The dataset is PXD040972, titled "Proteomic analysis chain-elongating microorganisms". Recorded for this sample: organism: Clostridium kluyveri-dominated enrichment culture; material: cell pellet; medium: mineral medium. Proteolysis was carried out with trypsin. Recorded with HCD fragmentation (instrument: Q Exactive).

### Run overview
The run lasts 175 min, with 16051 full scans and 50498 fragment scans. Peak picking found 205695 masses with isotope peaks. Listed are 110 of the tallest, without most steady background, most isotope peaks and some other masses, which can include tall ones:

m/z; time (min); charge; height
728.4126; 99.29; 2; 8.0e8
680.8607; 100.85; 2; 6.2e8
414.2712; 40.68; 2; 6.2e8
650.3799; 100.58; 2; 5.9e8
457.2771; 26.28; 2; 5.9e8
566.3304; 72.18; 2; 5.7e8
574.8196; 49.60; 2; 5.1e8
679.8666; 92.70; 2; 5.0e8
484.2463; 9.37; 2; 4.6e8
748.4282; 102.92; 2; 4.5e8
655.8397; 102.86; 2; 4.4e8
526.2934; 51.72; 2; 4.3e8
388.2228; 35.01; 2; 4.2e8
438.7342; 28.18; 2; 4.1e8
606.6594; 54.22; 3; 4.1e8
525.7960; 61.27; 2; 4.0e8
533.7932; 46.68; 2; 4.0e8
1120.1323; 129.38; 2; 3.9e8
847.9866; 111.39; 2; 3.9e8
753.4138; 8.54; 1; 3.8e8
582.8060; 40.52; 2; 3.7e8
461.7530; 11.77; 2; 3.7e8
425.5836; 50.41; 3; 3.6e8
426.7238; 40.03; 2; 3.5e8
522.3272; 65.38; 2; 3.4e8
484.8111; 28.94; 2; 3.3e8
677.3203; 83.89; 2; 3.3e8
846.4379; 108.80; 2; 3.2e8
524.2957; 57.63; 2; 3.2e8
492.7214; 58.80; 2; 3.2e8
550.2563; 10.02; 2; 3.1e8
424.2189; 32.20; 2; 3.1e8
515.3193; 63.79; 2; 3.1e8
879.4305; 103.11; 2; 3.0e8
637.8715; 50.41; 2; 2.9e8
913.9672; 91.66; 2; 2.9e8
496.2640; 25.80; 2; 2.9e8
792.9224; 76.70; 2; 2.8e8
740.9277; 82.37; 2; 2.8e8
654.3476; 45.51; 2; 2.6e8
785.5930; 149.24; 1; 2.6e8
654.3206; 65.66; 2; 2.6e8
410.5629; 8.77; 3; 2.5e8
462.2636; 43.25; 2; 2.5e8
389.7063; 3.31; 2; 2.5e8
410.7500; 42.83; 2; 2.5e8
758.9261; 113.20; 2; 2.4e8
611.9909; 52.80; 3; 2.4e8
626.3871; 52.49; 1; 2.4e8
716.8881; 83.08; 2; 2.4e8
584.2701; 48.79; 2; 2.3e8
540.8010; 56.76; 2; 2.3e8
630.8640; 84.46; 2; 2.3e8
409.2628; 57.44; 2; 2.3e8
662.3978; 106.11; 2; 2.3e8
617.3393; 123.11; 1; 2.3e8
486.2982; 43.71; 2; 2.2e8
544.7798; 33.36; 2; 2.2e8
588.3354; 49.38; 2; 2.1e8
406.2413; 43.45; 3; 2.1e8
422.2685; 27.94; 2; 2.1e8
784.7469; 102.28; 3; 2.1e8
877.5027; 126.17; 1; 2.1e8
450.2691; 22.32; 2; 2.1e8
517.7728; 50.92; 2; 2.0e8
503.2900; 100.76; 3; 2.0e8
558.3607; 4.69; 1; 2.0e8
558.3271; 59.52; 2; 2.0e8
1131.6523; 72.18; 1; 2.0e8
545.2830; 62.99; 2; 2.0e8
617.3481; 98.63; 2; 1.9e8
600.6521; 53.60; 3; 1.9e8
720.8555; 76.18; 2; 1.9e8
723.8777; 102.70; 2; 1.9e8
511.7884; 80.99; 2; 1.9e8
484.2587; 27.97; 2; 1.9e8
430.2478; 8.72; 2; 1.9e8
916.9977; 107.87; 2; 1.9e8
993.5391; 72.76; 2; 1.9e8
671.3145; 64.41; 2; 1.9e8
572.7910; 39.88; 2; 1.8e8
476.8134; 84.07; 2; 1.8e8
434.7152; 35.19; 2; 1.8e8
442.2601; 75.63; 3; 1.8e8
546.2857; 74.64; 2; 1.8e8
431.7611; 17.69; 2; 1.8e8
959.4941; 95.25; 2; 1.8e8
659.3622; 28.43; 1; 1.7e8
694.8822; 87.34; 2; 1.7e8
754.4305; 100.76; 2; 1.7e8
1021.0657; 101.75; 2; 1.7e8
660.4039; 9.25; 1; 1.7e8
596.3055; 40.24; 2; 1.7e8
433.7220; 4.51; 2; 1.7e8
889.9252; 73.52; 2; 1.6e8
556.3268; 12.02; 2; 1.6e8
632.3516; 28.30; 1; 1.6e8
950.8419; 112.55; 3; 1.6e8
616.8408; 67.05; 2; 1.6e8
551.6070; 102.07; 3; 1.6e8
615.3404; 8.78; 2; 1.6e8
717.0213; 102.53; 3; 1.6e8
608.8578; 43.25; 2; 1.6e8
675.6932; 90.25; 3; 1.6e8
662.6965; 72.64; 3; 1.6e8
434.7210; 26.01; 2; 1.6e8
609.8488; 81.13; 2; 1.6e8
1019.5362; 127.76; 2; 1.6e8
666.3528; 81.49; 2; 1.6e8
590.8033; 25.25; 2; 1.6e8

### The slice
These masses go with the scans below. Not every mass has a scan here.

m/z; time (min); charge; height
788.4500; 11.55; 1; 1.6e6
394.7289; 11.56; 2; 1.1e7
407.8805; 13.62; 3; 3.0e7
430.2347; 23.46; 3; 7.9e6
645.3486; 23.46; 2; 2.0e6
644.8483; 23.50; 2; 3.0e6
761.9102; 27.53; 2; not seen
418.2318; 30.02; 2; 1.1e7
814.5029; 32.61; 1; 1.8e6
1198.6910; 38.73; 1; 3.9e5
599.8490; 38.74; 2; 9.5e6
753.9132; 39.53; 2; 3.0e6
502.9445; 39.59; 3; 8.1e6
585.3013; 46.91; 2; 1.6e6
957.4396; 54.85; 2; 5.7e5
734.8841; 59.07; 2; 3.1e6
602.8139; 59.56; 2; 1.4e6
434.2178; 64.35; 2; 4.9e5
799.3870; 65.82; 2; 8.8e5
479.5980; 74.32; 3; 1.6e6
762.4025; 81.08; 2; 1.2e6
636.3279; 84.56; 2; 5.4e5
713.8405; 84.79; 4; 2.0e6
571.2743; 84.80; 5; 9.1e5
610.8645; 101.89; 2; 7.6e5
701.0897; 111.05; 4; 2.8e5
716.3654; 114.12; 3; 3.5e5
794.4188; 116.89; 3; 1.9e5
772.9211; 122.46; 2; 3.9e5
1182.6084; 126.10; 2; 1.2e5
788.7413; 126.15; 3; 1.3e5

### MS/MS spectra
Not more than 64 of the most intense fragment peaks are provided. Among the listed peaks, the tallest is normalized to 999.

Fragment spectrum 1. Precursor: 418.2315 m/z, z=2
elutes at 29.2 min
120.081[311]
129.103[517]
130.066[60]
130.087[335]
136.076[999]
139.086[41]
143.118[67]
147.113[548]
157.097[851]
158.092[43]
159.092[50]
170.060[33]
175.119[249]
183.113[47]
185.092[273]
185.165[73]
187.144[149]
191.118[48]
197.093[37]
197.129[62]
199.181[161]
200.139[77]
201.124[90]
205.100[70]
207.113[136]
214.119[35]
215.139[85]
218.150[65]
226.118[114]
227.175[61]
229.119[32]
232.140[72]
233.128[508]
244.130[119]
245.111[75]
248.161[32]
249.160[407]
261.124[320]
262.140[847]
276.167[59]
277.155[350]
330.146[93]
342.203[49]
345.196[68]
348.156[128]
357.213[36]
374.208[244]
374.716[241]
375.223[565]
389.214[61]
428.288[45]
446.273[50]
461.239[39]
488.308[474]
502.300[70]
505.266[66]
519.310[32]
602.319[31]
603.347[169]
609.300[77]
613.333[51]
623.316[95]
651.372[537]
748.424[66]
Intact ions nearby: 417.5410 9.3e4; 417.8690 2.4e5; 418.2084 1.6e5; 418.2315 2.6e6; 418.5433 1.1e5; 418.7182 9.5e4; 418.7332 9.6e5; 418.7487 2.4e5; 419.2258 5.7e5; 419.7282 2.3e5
Match: SPYLIDK (99%)
Fragment ions: 136.076: Y immonium, 157.097: a2, 262.140: y2, 375.223: y3, 147.113: y1, 651.372: y5, 129.103: y1-18, 233.128: int. PY-28, 488.308: y4, 249.160: int. YL-28, 277.155: int. YL, 130.087: y1-17, 261.124: int. PY, 185.092: b2, 374.208: int. PYL, 374.716: y6^2+, 199.181: int. LI-28, 348.156: b3, 244.130: y2-18, 330.146: b3-18, 201.124: int. ID-28, 245.111: y2-17, 748.424: y6, 505.266: int. YLID, 227.175: int. LI, 342.203: int. LID, 461.239: b4, 357.213: y3-18, 229.119: int. ID, 602.319: int. PYLID

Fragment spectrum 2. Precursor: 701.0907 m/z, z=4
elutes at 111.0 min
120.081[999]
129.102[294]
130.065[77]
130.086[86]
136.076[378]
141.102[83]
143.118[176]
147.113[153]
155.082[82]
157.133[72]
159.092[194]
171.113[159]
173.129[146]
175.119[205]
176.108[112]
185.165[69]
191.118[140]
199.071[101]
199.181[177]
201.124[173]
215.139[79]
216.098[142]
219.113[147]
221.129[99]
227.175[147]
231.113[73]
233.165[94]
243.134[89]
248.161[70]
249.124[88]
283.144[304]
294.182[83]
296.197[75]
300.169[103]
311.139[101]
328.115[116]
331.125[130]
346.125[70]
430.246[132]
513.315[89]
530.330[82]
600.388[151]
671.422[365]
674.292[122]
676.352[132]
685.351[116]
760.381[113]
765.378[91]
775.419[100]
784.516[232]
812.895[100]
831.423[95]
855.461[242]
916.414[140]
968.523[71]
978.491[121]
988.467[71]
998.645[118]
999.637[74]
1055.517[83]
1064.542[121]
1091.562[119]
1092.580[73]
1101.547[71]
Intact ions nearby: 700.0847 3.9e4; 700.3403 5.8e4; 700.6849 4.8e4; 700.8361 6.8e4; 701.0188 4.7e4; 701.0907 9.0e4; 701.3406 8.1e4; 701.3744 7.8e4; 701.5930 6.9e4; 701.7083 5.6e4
Match: KC(cam)EQAGIEFIGPTSSMMEMLGDKIK isolated at M+1 (60%)
Fragment ions: 120.081: F immonium, 129.102: y1-18, 147.113: y1, 916.414: b8, 674.292: b6, 1064.542: y9, 812.895: y15^2+, 130.086: y1-17, 1055.517: y19-17^2+

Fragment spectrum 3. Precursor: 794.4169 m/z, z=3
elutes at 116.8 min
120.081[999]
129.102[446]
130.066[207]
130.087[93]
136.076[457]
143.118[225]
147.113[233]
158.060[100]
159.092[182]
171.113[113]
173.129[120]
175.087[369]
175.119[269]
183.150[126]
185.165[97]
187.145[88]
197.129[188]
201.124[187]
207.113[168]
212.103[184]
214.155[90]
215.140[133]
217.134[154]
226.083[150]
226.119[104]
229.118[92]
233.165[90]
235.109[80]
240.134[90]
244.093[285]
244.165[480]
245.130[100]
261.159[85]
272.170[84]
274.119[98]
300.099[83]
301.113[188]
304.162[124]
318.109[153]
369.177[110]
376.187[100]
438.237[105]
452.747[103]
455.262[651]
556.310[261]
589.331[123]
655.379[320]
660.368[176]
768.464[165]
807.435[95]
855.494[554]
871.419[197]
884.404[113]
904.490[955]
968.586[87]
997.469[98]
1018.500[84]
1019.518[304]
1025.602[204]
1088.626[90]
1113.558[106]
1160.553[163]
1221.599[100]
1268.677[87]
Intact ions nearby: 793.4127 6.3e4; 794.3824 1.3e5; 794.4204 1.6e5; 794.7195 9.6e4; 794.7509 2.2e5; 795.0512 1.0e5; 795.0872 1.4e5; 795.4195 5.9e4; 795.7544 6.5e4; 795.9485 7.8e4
Match: QIKDWDDLVNEGISIVTPNPK (99%)
Fragment ions: 455.262: y4, 855.494: y8, 244.165: y2, 129.102: y1-18, 655.379: y6, 556.310: y5, 147.113: y1, 1025.602: y10, 301.113: int. NEG, 159.092: W immonium, 768.464: y7, 1113.558: b9, 438.237: y4-17, 997.469: b8-17, 130.087: y1-17, 214.155: a2, 1268.677: y12, 968.586: y9

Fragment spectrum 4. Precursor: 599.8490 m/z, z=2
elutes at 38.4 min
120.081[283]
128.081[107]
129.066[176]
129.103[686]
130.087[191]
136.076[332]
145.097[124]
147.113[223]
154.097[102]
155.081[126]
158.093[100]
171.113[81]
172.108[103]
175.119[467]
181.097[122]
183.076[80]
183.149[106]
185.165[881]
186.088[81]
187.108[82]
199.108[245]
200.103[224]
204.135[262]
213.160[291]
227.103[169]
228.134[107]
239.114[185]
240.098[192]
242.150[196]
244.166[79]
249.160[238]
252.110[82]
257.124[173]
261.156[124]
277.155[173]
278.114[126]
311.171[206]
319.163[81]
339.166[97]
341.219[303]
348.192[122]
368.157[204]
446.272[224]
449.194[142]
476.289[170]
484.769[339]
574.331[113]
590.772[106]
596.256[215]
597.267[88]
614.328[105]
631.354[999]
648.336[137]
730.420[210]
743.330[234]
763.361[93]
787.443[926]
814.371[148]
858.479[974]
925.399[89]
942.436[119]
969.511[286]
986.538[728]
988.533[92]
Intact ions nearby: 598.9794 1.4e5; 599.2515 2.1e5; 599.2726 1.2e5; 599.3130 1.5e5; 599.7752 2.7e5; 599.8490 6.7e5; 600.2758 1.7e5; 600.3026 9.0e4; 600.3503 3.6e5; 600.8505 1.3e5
Match: VIQAGVGQSLAR (99%)
Fragment ions: 631.354: y6, 858.479: y9, 787.443: y8, 185.165: a2, 986.538: y10, 175.119: y1, 484.769: y10-18^2+, 341.219: b3, 213.160: b2, 969.511: y10-17, 446.272: y4, 200.103: int. QA, 730.420: y7, 242.150: int. IQ, 129.066: int. AG, 257.124: int. QAG, 574.331: y5, 228.134: int. AGV, 614.328: y6-17, 172.108: int. QA-28, 158.093: y1-17, 186.088: int. GQ

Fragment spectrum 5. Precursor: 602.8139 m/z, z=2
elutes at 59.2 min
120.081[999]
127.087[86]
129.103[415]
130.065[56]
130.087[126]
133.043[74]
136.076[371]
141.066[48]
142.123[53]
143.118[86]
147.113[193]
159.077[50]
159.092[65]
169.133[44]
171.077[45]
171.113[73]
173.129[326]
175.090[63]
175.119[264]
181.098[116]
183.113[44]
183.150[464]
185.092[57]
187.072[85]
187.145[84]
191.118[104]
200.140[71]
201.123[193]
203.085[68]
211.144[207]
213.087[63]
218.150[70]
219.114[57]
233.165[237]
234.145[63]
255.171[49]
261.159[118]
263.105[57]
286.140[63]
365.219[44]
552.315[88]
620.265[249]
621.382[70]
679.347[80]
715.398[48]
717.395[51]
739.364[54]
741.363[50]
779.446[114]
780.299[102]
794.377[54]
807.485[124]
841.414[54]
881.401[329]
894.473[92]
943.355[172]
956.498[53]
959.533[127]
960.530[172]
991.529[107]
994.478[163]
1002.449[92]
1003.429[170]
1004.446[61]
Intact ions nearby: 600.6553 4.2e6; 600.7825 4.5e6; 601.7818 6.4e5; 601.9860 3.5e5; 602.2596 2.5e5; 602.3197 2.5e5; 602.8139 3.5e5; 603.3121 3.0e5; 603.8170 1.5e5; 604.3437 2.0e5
Match: LPISDAQDFAK (99%)
Fragment ions: 120.081: F immonium, 183.150: a2, 129.103: y1-18, 881.401: y8, 211.144: b2, 147.113: y1, 201.123: y2-17, 994.478: y9, 130.087: y1-17, 679.347: y6, 200.140: y2-18, 218.150: y2, 794.377: y7, 365.219: y3

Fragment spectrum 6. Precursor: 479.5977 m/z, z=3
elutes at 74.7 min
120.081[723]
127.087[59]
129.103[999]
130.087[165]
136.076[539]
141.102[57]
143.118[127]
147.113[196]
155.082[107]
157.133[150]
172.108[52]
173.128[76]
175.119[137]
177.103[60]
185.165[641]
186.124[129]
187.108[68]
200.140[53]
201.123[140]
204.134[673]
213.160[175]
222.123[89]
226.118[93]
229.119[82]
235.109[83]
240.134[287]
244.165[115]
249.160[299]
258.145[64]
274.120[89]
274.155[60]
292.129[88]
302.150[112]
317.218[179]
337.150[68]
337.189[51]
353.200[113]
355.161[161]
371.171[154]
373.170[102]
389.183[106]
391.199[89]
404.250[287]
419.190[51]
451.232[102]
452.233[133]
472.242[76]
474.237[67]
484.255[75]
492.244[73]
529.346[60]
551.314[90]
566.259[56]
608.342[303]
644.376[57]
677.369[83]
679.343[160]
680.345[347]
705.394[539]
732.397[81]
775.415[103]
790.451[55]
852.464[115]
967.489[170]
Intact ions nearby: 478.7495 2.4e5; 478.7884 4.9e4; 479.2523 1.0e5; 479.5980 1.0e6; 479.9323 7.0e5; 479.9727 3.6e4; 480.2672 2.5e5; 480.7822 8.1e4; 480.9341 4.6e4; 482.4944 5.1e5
Match: IVEKDFPGFSIGK (99%)
Fragment ions: 129.103: y1-18, 120.081: F immonium, 204.134: y2, 185.165: a2, 705.394: y7, 608.342: y6, 240.134: int. EK-18, 404.250: y4, 147.113: y1, 317.218: y3, 213.160: b2, 967.489: y9, 130.087: y1-17, 355.161: int. EKD-18, 201.123: int. SI, 186.124: y2-18, 852.464: y8, 353.200: y7^2+, 302.150: int. FPG, 155.082: int. PG, 389.183: int. PGFS, 373.170: int. EKD, 551.314: y5, 274.120: int. GFS-18, 391.199: int. KDF, 292.129: int. GFS, 235.109: int. FS, 229.119: int. VE, 732.397: b6, 472.242: int. VEKD, 173.128: int. SI-28, 187.108: y2-17, 258.145: int. EK, 127.087: int. PG-28

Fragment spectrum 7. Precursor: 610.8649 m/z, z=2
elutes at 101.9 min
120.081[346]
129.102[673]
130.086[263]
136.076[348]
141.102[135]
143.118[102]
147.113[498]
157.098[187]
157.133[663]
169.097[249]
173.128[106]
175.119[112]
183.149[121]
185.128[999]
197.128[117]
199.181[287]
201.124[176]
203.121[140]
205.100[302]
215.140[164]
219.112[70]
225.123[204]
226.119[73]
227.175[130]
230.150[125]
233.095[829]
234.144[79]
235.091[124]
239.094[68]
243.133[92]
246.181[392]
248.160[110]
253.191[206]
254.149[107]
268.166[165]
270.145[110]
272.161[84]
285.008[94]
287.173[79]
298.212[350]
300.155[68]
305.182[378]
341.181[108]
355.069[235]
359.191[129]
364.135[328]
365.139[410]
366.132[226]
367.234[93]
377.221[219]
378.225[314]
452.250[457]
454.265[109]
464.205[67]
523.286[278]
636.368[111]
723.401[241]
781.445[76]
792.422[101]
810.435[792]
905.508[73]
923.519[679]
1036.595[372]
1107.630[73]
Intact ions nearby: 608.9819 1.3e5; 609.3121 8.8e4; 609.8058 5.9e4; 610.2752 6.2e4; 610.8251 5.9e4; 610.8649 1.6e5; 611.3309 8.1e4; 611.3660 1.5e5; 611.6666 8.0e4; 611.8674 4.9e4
Match: LAILSSLAFGTK (99%)
Fragment ions: 185.128: b2, 810.435: y8, 923.519: y9, 129.102: y1-18, 157.133: a2, 147.113: y1, 452.250: y4, 305.182: y3, 1036.595: y10, 298.212: b3, 120.081: F immonium, 199.181: int. IL-28, 523.286: y5, 130.086: y1-17, 723.401: y7, 201.124: int. LS, 227.175: int. IL, 359.191: int. SSLA, 230.150: y2-18, 636.368: y6, 248.160: y2, 254.149: int. SLA-18, 173.128: int. LS-28, 792.422: y8-18, 272.161: int. SLA, 287.173: y3-18, 905.508: y9-18, 1107.630: y11, 219.112: int. AF

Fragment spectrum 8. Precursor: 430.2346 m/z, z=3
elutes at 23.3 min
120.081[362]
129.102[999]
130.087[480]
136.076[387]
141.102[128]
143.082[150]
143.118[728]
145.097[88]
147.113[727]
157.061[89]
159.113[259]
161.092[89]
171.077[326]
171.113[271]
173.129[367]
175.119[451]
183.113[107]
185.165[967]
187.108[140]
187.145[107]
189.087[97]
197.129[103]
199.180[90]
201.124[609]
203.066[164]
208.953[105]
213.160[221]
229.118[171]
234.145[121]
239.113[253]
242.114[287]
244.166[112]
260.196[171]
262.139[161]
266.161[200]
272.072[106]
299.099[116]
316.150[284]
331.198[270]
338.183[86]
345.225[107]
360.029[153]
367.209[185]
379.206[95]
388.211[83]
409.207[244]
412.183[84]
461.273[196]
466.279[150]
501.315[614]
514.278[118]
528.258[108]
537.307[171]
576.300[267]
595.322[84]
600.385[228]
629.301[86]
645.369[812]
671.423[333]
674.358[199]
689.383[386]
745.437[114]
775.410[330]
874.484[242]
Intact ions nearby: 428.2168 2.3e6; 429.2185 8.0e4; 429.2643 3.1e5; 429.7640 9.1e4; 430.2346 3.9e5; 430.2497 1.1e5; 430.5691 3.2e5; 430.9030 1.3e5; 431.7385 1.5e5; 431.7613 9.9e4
Match: VSDIVTHKFDK (99%)
Fragment ions: 129.102: y1-18, 147.113: y1, 130.087: y1-17, 120.081: F immonium, 775.410: y6, 316.150: int. SDI, 159.113: a2, 409.207: y3, 874.484: y7, 674.358: y5, 367.209: int. THK, 537.307: y4, 262.139: y2, 466.279: int. VTHK, 187.108: b2, 514.278: b5, 528.258: int. HKFD, 379.206: y6-18^2+, 338.183: int. VTH, 595.322: y10^2+, 388.211: y6^2+

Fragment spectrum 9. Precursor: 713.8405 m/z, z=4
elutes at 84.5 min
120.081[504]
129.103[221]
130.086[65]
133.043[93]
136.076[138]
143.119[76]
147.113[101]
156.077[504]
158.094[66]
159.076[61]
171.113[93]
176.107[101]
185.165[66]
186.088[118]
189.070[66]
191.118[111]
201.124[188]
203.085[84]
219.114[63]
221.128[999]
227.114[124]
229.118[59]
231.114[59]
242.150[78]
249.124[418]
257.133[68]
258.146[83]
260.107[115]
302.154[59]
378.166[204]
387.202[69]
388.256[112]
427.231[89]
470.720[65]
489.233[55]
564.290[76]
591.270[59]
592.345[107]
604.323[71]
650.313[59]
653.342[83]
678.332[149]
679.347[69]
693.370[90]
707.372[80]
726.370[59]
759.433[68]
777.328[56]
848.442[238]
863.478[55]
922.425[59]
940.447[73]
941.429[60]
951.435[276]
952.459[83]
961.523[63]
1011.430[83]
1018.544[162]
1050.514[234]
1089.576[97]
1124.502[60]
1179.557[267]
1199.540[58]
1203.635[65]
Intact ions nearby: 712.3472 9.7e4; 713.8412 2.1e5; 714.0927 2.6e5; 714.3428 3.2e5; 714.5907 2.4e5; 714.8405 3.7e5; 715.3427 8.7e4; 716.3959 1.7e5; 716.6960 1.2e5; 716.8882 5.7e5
Match: EKLHNASC(cam)MAGMAFTNAGLGINHSLAH (99%)
Fragment ions: 120.081: F immonium, 156.077: y1, 848.442: y8, 1018.544: y10, 678.332: y6, 227.114: y2, 260.107: int. MAG, 1089.576: y11, 133.043: C(cam) immonium, 693.370: b6, 427.231: y4, 258.146: b2, 242.150: int. AGL, 564.290: y5, 604.323: b5-18, 387.202: y7-18^2+, 470.720: b8^2+, 1203.635: y12, 961.523: y9, 1124.502: b10-18, 726.370: y14^2+, 591.270: b11-18^2+, 922.425: b8-18, 1199.540: b11

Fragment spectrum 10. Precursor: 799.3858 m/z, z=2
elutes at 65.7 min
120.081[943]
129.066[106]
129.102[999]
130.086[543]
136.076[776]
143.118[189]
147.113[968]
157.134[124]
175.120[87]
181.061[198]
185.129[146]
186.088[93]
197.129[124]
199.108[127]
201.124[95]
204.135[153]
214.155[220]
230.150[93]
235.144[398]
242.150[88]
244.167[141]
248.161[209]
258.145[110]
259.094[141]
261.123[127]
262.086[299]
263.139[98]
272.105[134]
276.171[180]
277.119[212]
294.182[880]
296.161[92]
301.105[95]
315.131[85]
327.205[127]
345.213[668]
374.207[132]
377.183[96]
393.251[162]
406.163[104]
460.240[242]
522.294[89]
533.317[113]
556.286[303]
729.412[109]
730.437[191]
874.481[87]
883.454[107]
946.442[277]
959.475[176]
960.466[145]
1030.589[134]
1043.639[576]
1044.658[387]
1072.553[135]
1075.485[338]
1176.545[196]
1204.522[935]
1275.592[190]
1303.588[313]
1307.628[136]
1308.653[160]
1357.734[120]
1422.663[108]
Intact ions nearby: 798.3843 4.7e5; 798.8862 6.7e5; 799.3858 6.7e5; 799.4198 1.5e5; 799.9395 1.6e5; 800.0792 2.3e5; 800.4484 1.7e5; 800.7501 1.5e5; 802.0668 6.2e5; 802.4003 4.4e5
Match: RVANDNEFEEVFK isolated at M+1 (99%)
Fragment ions: 129.102: y1-18, 147.113: y1, 120.081: F immonium, 1204.522: b10, 294.182: y2, 130.086: y1-17, 1075.485: b9, 1303.588: b11, 556.286: b5, 946.442: b8, 276.171: y2-18, 393.251: y3, 1422.663: y12-18, 406.163: int. EFE, 522.294: y4

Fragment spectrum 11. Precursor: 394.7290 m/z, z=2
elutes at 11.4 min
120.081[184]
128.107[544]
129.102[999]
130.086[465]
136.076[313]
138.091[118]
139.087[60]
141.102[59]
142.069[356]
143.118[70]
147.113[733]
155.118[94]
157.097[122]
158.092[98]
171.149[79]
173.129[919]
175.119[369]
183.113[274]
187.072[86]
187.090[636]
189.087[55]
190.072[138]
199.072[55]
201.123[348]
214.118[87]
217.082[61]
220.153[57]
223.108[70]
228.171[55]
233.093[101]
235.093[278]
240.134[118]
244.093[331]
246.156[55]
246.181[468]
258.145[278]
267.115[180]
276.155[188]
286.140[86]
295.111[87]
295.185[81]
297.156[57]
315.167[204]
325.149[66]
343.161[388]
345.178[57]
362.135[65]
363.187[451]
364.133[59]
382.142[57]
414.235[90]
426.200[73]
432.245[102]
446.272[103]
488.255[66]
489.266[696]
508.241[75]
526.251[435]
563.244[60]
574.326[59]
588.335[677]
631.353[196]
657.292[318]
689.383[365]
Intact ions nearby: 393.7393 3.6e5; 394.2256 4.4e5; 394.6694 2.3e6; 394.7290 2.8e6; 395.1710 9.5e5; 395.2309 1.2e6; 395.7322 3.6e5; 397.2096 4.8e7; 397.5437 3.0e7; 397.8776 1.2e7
Match: VTVGGEVK (99%)
Fragment ions: 129.102: y1-18, 173.129: a2, 147.113: y1, 489.266: y5, 588.335: y6, 246.181: y2, 130.086: y1-17, 343.161: int. VGGE, 689.383: y7, 201.123: b2, 244.093: int. GGE, 258.145: int. TVG, 183.113: b2-18, 315.167: int. TVGG, 240.134: int. TVG-18, 432.245: y4, 414.235: b5, 214.118: int. VGG, 286.140: int. GEV, 228.171: y2-18

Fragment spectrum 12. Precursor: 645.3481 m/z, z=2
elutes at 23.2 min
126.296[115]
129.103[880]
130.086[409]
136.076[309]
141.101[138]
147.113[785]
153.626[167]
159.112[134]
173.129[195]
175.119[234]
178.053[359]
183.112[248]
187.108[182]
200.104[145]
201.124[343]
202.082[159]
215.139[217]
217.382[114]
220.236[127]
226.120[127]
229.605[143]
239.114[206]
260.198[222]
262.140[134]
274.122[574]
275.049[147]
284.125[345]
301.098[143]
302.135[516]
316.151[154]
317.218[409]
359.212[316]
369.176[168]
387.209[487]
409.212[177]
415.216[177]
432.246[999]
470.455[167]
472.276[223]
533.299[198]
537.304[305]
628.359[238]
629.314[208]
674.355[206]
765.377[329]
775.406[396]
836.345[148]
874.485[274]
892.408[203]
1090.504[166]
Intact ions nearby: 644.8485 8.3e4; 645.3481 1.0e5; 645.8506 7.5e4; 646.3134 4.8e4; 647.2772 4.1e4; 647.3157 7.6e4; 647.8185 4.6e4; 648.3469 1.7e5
Match: VSDIVTHKFDK isolated at M+1 (99%)
Fragment ions: 129.103: y1-18, 147.113: y1, 302.135: b3, 130.086: y1-17, 775.406: y6, 284.125: b3-18, 537.304: y4, 874.485: y7, 674.355: y5, 187.108: b2, 409.212: y3, 415.216: b4, 316.151: int. SDI, 262.140: y2, 159.112: a2

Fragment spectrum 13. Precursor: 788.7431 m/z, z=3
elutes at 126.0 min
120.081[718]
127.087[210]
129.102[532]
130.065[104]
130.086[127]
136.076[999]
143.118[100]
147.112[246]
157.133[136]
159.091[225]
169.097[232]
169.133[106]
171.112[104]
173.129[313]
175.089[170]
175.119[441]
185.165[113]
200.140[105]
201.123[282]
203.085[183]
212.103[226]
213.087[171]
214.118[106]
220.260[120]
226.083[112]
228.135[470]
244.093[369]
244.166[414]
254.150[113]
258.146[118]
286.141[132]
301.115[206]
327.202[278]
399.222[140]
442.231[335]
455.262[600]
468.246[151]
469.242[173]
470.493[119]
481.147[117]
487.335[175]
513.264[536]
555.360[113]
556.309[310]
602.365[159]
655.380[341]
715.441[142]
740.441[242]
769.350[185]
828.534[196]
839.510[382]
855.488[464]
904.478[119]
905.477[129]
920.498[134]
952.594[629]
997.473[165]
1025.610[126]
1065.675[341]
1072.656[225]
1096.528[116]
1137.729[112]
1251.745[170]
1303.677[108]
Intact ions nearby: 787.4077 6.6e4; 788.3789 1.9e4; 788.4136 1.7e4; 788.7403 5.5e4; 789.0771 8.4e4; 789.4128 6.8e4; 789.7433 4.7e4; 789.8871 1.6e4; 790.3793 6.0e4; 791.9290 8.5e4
Compared with scan 3, the neutral mass is about 17.02 Da lighter. The peaks in common include scan 3's y1, y2, y4, y5, y6, y8 and y10. Moved by the same mass: that scan's b9 to 1096.528.
Match: (pyro)-QIKDWDDLVNEGISIVTPNPK (99%)
Fragment ions: 455.262: y4, 129.102: y1-18, 228.135: y4^2+, 855.488: y8, 244.166: y2, 655.380: y6, 442.231: int. DLVN, 556.309: y5, 327.202: int. LVN, 147.112: y1, 159.091: W immonium, 301.115: int. NEG, 769.350: b6, 997.473: b8, 468.246: b4, 130.086: y1-17, 1025.610: y10, 258.146: int. GIS, 1096.528: b9

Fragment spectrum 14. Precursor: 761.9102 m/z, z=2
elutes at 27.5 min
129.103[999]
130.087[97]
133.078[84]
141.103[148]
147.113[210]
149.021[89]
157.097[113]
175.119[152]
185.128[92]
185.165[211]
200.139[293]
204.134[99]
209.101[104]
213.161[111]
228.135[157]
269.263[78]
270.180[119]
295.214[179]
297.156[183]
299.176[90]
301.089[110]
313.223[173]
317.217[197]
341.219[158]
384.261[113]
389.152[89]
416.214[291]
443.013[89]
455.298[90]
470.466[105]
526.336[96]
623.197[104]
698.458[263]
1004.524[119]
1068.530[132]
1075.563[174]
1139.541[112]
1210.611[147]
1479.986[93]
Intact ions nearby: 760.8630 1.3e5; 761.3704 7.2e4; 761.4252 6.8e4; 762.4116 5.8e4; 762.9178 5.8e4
Match: AKLAAATVAM(ox)ETTTK (90%)
Fragment ions: 129.103: y1-18, 200.139: b2, 147.113: y1, 295.214: b3-18, 1075.563: y11-64, 313.223: b3, 1210.611: y12, 1068.530: y10, 1004.524: y10-64, 384.261: b4, 130.087: y1-17, 526.336: b6, 455.298: b5

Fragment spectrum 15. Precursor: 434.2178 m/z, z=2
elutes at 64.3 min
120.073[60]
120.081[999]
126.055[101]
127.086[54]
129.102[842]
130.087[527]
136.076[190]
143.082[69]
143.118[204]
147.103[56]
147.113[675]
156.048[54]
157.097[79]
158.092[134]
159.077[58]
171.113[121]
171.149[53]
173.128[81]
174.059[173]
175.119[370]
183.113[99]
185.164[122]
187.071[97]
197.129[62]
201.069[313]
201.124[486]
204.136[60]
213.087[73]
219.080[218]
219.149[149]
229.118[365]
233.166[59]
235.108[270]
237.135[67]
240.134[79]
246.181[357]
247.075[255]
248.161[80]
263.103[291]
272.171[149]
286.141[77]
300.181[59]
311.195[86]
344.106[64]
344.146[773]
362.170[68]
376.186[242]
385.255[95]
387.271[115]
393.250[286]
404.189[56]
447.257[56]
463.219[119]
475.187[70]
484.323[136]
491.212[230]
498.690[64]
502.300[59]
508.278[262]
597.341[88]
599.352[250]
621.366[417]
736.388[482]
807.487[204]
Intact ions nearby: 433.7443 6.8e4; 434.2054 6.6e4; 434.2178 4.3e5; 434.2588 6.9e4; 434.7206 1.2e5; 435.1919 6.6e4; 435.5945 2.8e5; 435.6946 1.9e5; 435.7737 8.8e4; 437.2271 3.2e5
Match: MDIDFVK (99%)
Fragment ions: 120.081: F immonium, 129.102: y1-18, 344.146: int. DID, 147.113: y1, 130.087: y1-17, 736.388: y6, 621.366: y5, 246.181: y2, 393.250: y3, 508.278: y4, 247.075: b2, 376.186: int. IDF, 491.212: int. DIDF, 219.080: a2, 475.187: b4, 362.170: int. DFV

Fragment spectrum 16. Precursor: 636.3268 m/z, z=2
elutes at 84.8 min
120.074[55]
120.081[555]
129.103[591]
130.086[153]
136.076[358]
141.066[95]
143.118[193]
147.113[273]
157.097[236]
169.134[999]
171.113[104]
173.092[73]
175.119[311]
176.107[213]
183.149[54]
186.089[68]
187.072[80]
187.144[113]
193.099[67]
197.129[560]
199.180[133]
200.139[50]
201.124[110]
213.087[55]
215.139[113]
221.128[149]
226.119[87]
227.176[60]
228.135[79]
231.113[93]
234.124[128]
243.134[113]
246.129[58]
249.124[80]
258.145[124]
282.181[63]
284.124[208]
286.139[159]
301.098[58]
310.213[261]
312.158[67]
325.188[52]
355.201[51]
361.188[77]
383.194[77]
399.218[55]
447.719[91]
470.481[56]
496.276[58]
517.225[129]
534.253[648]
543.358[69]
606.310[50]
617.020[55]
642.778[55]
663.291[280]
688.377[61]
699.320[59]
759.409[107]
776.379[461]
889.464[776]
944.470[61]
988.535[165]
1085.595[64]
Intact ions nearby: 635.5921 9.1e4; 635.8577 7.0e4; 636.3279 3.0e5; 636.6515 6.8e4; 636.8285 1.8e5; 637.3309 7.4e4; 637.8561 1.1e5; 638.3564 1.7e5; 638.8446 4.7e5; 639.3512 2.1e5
Match: ADPVLLEPMMR (99%)
Fragment ions: 889.464: y7, 534.253: y4, 776.379: y6, 175.119: y1, 663.291: y5, 310.213: int. PVL, 284.124: b3, 988.535: y8, 517.225: y4-17, 187.072: b2, 383.194: b4, 312.158: int. DPV, 1085.595: y9, 496.276: b5, 355.201: a4

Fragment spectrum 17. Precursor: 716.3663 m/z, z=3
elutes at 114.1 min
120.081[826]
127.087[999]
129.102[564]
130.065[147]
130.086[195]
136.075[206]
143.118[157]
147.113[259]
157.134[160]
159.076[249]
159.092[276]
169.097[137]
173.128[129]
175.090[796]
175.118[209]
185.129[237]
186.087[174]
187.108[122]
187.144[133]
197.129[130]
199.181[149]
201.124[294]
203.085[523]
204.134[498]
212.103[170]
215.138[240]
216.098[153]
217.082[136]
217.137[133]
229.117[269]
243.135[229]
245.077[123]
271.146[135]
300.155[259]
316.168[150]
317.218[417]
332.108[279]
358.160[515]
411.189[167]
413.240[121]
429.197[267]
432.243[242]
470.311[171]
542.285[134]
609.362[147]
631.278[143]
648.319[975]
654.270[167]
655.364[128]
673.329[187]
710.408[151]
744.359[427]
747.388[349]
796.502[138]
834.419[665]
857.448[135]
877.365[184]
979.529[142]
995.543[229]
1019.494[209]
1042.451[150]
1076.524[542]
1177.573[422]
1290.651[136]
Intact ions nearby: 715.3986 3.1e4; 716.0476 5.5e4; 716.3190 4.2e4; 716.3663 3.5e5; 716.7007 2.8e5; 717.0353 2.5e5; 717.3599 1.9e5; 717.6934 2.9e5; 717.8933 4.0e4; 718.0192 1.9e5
Match: none found

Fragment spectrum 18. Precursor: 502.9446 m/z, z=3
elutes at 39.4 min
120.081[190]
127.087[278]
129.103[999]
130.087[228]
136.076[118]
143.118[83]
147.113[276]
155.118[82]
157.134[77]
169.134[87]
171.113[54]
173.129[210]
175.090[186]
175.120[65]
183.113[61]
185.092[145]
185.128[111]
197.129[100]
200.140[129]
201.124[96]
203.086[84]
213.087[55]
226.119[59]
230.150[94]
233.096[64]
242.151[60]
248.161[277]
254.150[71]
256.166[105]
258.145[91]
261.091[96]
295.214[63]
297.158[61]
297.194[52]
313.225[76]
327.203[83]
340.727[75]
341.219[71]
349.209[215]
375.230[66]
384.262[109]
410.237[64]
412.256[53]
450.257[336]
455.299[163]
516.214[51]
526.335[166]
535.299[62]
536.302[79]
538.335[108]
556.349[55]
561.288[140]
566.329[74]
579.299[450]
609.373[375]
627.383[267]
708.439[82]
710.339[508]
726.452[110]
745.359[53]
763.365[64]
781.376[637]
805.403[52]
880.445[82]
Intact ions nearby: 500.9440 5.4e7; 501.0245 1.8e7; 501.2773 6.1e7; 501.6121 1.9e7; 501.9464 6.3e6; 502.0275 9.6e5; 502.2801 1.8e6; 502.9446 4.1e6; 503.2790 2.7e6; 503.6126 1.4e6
Against scan 14, the neutral mass is about 15.99 Da lighter. Recurring here: scan 14's b2, b3, b4, b5, b6 and y1.
Match: AKLAAATVAMETTTK (99%)
Fragment ions: 129.103: y1-18, 781.376: y7, 710.339: y6, 579.299: y5, 609.373: b7-18, 450.257: y4, 248.161: y2, 147.113: y1, 627.383: b7, 130.087: y1-17, 349.209: y3, 173.129: int. TV-28, 175.090: int. AM-28, 526.335: b6, 455.299: b5, 561.288: y5-18, 200.140: b2, 185.128: int. LA, 726.452: b8, 384.262: b4, 256.166: int. LAA, 261.091: int. ME, 201.124: int. TV, 230.150: y2-18, 203.086: int. AM, 143.118: int. VA-28, 327.203: int. LAAA, 708.439: b8-18, 880.445: y8, 157.134: int. LA-28, 313.225: b3, 233.096: int. ME-28, 763.365: y7-18, 295.214: b3-18, 183.113: b2-17, 171.113: int. VA

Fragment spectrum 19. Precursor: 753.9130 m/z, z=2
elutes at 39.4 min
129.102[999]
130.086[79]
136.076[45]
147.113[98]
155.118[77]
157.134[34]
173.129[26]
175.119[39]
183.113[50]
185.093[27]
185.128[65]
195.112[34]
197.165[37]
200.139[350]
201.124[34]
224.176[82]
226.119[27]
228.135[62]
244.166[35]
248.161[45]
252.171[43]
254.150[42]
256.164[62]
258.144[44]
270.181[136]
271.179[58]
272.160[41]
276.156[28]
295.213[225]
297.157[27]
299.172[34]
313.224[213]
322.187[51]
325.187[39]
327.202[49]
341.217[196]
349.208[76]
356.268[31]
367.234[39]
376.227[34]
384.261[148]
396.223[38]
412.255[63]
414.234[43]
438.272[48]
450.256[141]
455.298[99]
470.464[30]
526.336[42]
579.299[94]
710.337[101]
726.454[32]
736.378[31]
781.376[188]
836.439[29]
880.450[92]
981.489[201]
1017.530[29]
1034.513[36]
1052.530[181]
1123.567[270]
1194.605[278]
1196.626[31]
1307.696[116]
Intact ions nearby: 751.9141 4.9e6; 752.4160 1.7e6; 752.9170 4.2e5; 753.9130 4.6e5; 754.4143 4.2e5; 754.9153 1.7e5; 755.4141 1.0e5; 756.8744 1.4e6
The same neutral mass as scan 18, at another charge and at about the same time. The peaks in common include scan 18's y1, y2, y3, y4, y5, y6, y7 and y8.
Match: AKLAAATVAMETTTK (99%)
Fragment ions: 129.102: y1-18, 200.139: b2, 1194.605: y12, 1123.567: y11, 295.213: b3-18, 313.224: b3, 981.489: y9, 781.376: y7, 1052.530: y10, 384.261: b4, 450.256: y4, 1307.696: y13, 710.337: y6, 455.298: b5, 147.113: y1, 579.299: y5, 880.450: y8, 130.086: y1-17, 349.208: y3, 185.128: int. LA, 256.164: int. LAA, 183.113: b2-17, 327.202: int. LAAA, 438.272: b5-17, 248.161: y2, 526.336: b6, 254.150: int. ATV-18, 272.160: int. ATV, 367.234: b4-17, 1034.513: y10-18, 157.134: int. LA-28, 201.124: int. TV, 726.454: b8, 356.268: a4, 173.129: int. TV-28

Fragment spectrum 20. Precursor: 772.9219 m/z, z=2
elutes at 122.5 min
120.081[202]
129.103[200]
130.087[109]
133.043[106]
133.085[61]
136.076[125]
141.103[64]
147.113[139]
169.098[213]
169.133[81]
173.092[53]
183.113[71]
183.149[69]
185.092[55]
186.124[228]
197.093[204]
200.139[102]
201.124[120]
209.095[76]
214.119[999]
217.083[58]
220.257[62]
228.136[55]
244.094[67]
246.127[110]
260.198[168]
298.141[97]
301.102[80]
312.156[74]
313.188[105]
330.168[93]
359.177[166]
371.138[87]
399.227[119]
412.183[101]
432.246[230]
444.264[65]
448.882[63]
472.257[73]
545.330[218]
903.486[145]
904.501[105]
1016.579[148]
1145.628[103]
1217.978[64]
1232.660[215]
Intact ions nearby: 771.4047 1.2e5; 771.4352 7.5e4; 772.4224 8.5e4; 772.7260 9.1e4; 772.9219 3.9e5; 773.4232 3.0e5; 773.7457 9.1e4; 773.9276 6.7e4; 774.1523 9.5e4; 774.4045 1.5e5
Match: VNVSEIMNIIGDIK (99%)
Fragment ions: 214.119: b2, 432.246: y4, 186.124: a2, 545.330: y5, 1232.660: y11, 197.093: b2-17, 129.103: y1-18, 260.198: y2, 359.177: int. IMN, 1016.579: y9, 147.113: y1, 399.227: int. IIGD, 130.087: y1-17, 313.188: b3, 1145.628: y10, 200.139: int. NI-28, 330.168: int. SEI, 312.156: int. SEI-18, 472.257: int. IMNI, 217.083: int. SE, 228.136: int. NI

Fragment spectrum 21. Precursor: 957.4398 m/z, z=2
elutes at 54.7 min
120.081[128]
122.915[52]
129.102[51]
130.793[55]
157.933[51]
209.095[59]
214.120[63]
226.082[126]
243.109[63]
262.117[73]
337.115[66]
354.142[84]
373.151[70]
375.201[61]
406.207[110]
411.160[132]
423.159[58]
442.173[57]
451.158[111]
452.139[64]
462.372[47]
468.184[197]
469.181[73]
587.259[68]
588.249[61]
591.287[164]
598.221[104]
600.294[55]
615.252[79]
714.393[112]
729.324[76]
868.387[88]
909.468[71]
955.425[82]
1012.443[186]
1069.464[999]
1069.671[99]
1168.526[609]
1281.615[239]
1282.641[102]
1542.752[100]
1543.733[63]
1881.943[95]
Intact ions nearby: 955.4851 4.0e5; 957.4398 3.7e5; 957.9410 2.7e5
Match: ENQGGFIVGGSNYGQGSSR (99%)
Fragment ions: 1069.464: y11, 1168.526: y12, 1281.615: y13, 468.184: b5-18, 1012.443: y10, 591.287: y6, 411.160: b4-18, 120.081: F immonium, 226.082: b2-18, 406.207: y4, 1542.752: y16, 868.387: y8, 354.142: b3-18, 955.425: y9, 615.252: b6-18, 729.324: b7-17, 262.117: int. GGF, 214.120: int. VGG, 243.109: int. NQ, 375.201: int. GGFI

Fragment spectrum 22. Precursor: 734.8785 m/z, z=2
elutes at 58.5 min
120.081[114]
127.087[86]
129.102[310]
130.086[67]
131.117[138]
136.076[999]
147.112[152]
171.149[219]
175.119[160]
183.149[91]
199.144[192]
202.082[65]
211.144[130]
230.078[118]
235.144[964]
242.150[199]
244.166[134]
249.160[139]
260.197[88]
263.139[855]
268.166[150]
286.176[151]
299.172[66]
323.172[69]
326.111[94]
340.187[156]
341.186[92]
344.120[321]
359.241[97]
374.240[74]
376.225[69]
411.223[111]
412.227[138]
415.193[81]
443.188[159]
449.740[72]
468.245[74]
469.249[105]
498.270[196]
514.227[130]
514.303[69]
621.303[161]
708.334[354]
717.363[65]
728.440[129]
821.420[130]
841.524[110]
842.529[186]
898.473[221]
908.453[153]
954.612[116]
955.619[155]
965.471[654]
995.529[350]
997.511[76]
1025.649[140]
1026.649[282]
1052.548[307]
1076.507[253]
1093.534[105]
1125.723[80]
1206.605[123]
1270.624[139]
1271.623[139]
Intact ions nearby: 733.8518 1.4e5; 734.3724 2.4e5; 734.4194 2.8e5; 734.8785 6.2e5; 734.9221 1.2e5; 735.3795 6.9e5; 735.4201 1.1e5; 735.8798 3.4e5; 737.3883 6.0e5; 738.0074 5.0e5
Match: VYLQGSISSC(cam)NLK (99%)
Fragment ions: 136.076: Y immonium, 235.144: a2, 263.139: b2, 965.471: y9, 708.334: y6, 129.102: y1-18, 1076.507: y10-17, 242.150: int. LQ, 621.303: y5, 908.453: y8, 147.112: y1, 821.420: y7, 1206.605: y11, 1093.534: y10, 260.197: y2, 374.240: y3, 376.225: b3, 130.086: y1-17, 299.172: int. LQG

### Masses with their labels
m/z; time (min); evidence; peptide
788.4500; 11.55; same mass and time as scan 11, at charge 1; VTVGGEVK
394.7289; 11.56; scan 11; VTVGGEVK
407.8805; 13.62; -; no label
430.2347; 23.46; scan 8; VSDIVTHKFDK
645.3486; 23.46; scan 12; VSDIVTHKFDK isolated at M+1
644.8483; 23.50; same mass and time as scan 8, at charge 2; VSDIVTHKFDK
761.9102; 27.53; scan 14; AKLAAATVAM(ox)ETTTK
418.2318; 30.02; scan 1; SPYLIDK
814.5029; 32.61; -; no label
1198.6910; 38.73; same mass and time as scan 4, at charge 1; VIQAGVGQSLAR
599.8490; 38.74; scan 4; VIQAGVGQSLAR
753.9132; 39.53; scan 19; AKLAAATVAMETTTK
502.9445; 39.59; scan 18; AKLAAATVAMETTTK
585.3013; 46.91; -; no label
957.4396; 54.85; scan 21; ENQGGFIVGGSNYGQGSSR
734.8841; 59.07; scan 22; VYLQGSISSC(cam)NLK
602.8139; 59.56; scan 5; LPISDAQDFAK
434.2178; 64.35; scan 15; MDIDFVK
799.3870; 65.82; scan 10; RVANDNEFEEVFK isolated at M+1
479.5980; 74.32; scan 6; IVEKDFPGFSIGK
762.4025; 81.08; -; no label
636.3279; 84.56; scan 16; ADPVLLEPMMR
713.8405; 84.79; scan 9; EKLHNASC(cam)MAGMAFTNAGLGINHSLAH
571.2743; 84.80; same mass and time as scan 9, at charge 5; EKLHNASC(cam)MAGMAFTNAGLGINHSLAH
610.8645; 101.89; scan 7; LAILSSLAFGTK
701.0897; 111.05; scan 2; KC(cam)EQAGIEFIGPTSSMMEMLGDKIK isolated at M+1 (uncertain)
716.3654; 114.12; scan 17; no label
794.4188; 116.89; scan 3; QIKDWDDLVNEGISIVTPNPK
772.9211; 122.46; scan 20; VNVSEIMNIIGDIK
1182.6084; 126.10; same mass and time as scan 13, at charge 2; (pyro)-QIKDWDDLVNEGISIVTPNPK
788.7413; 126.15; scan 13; (pyro)-QIKDWDDLVNEGISIVTPNPK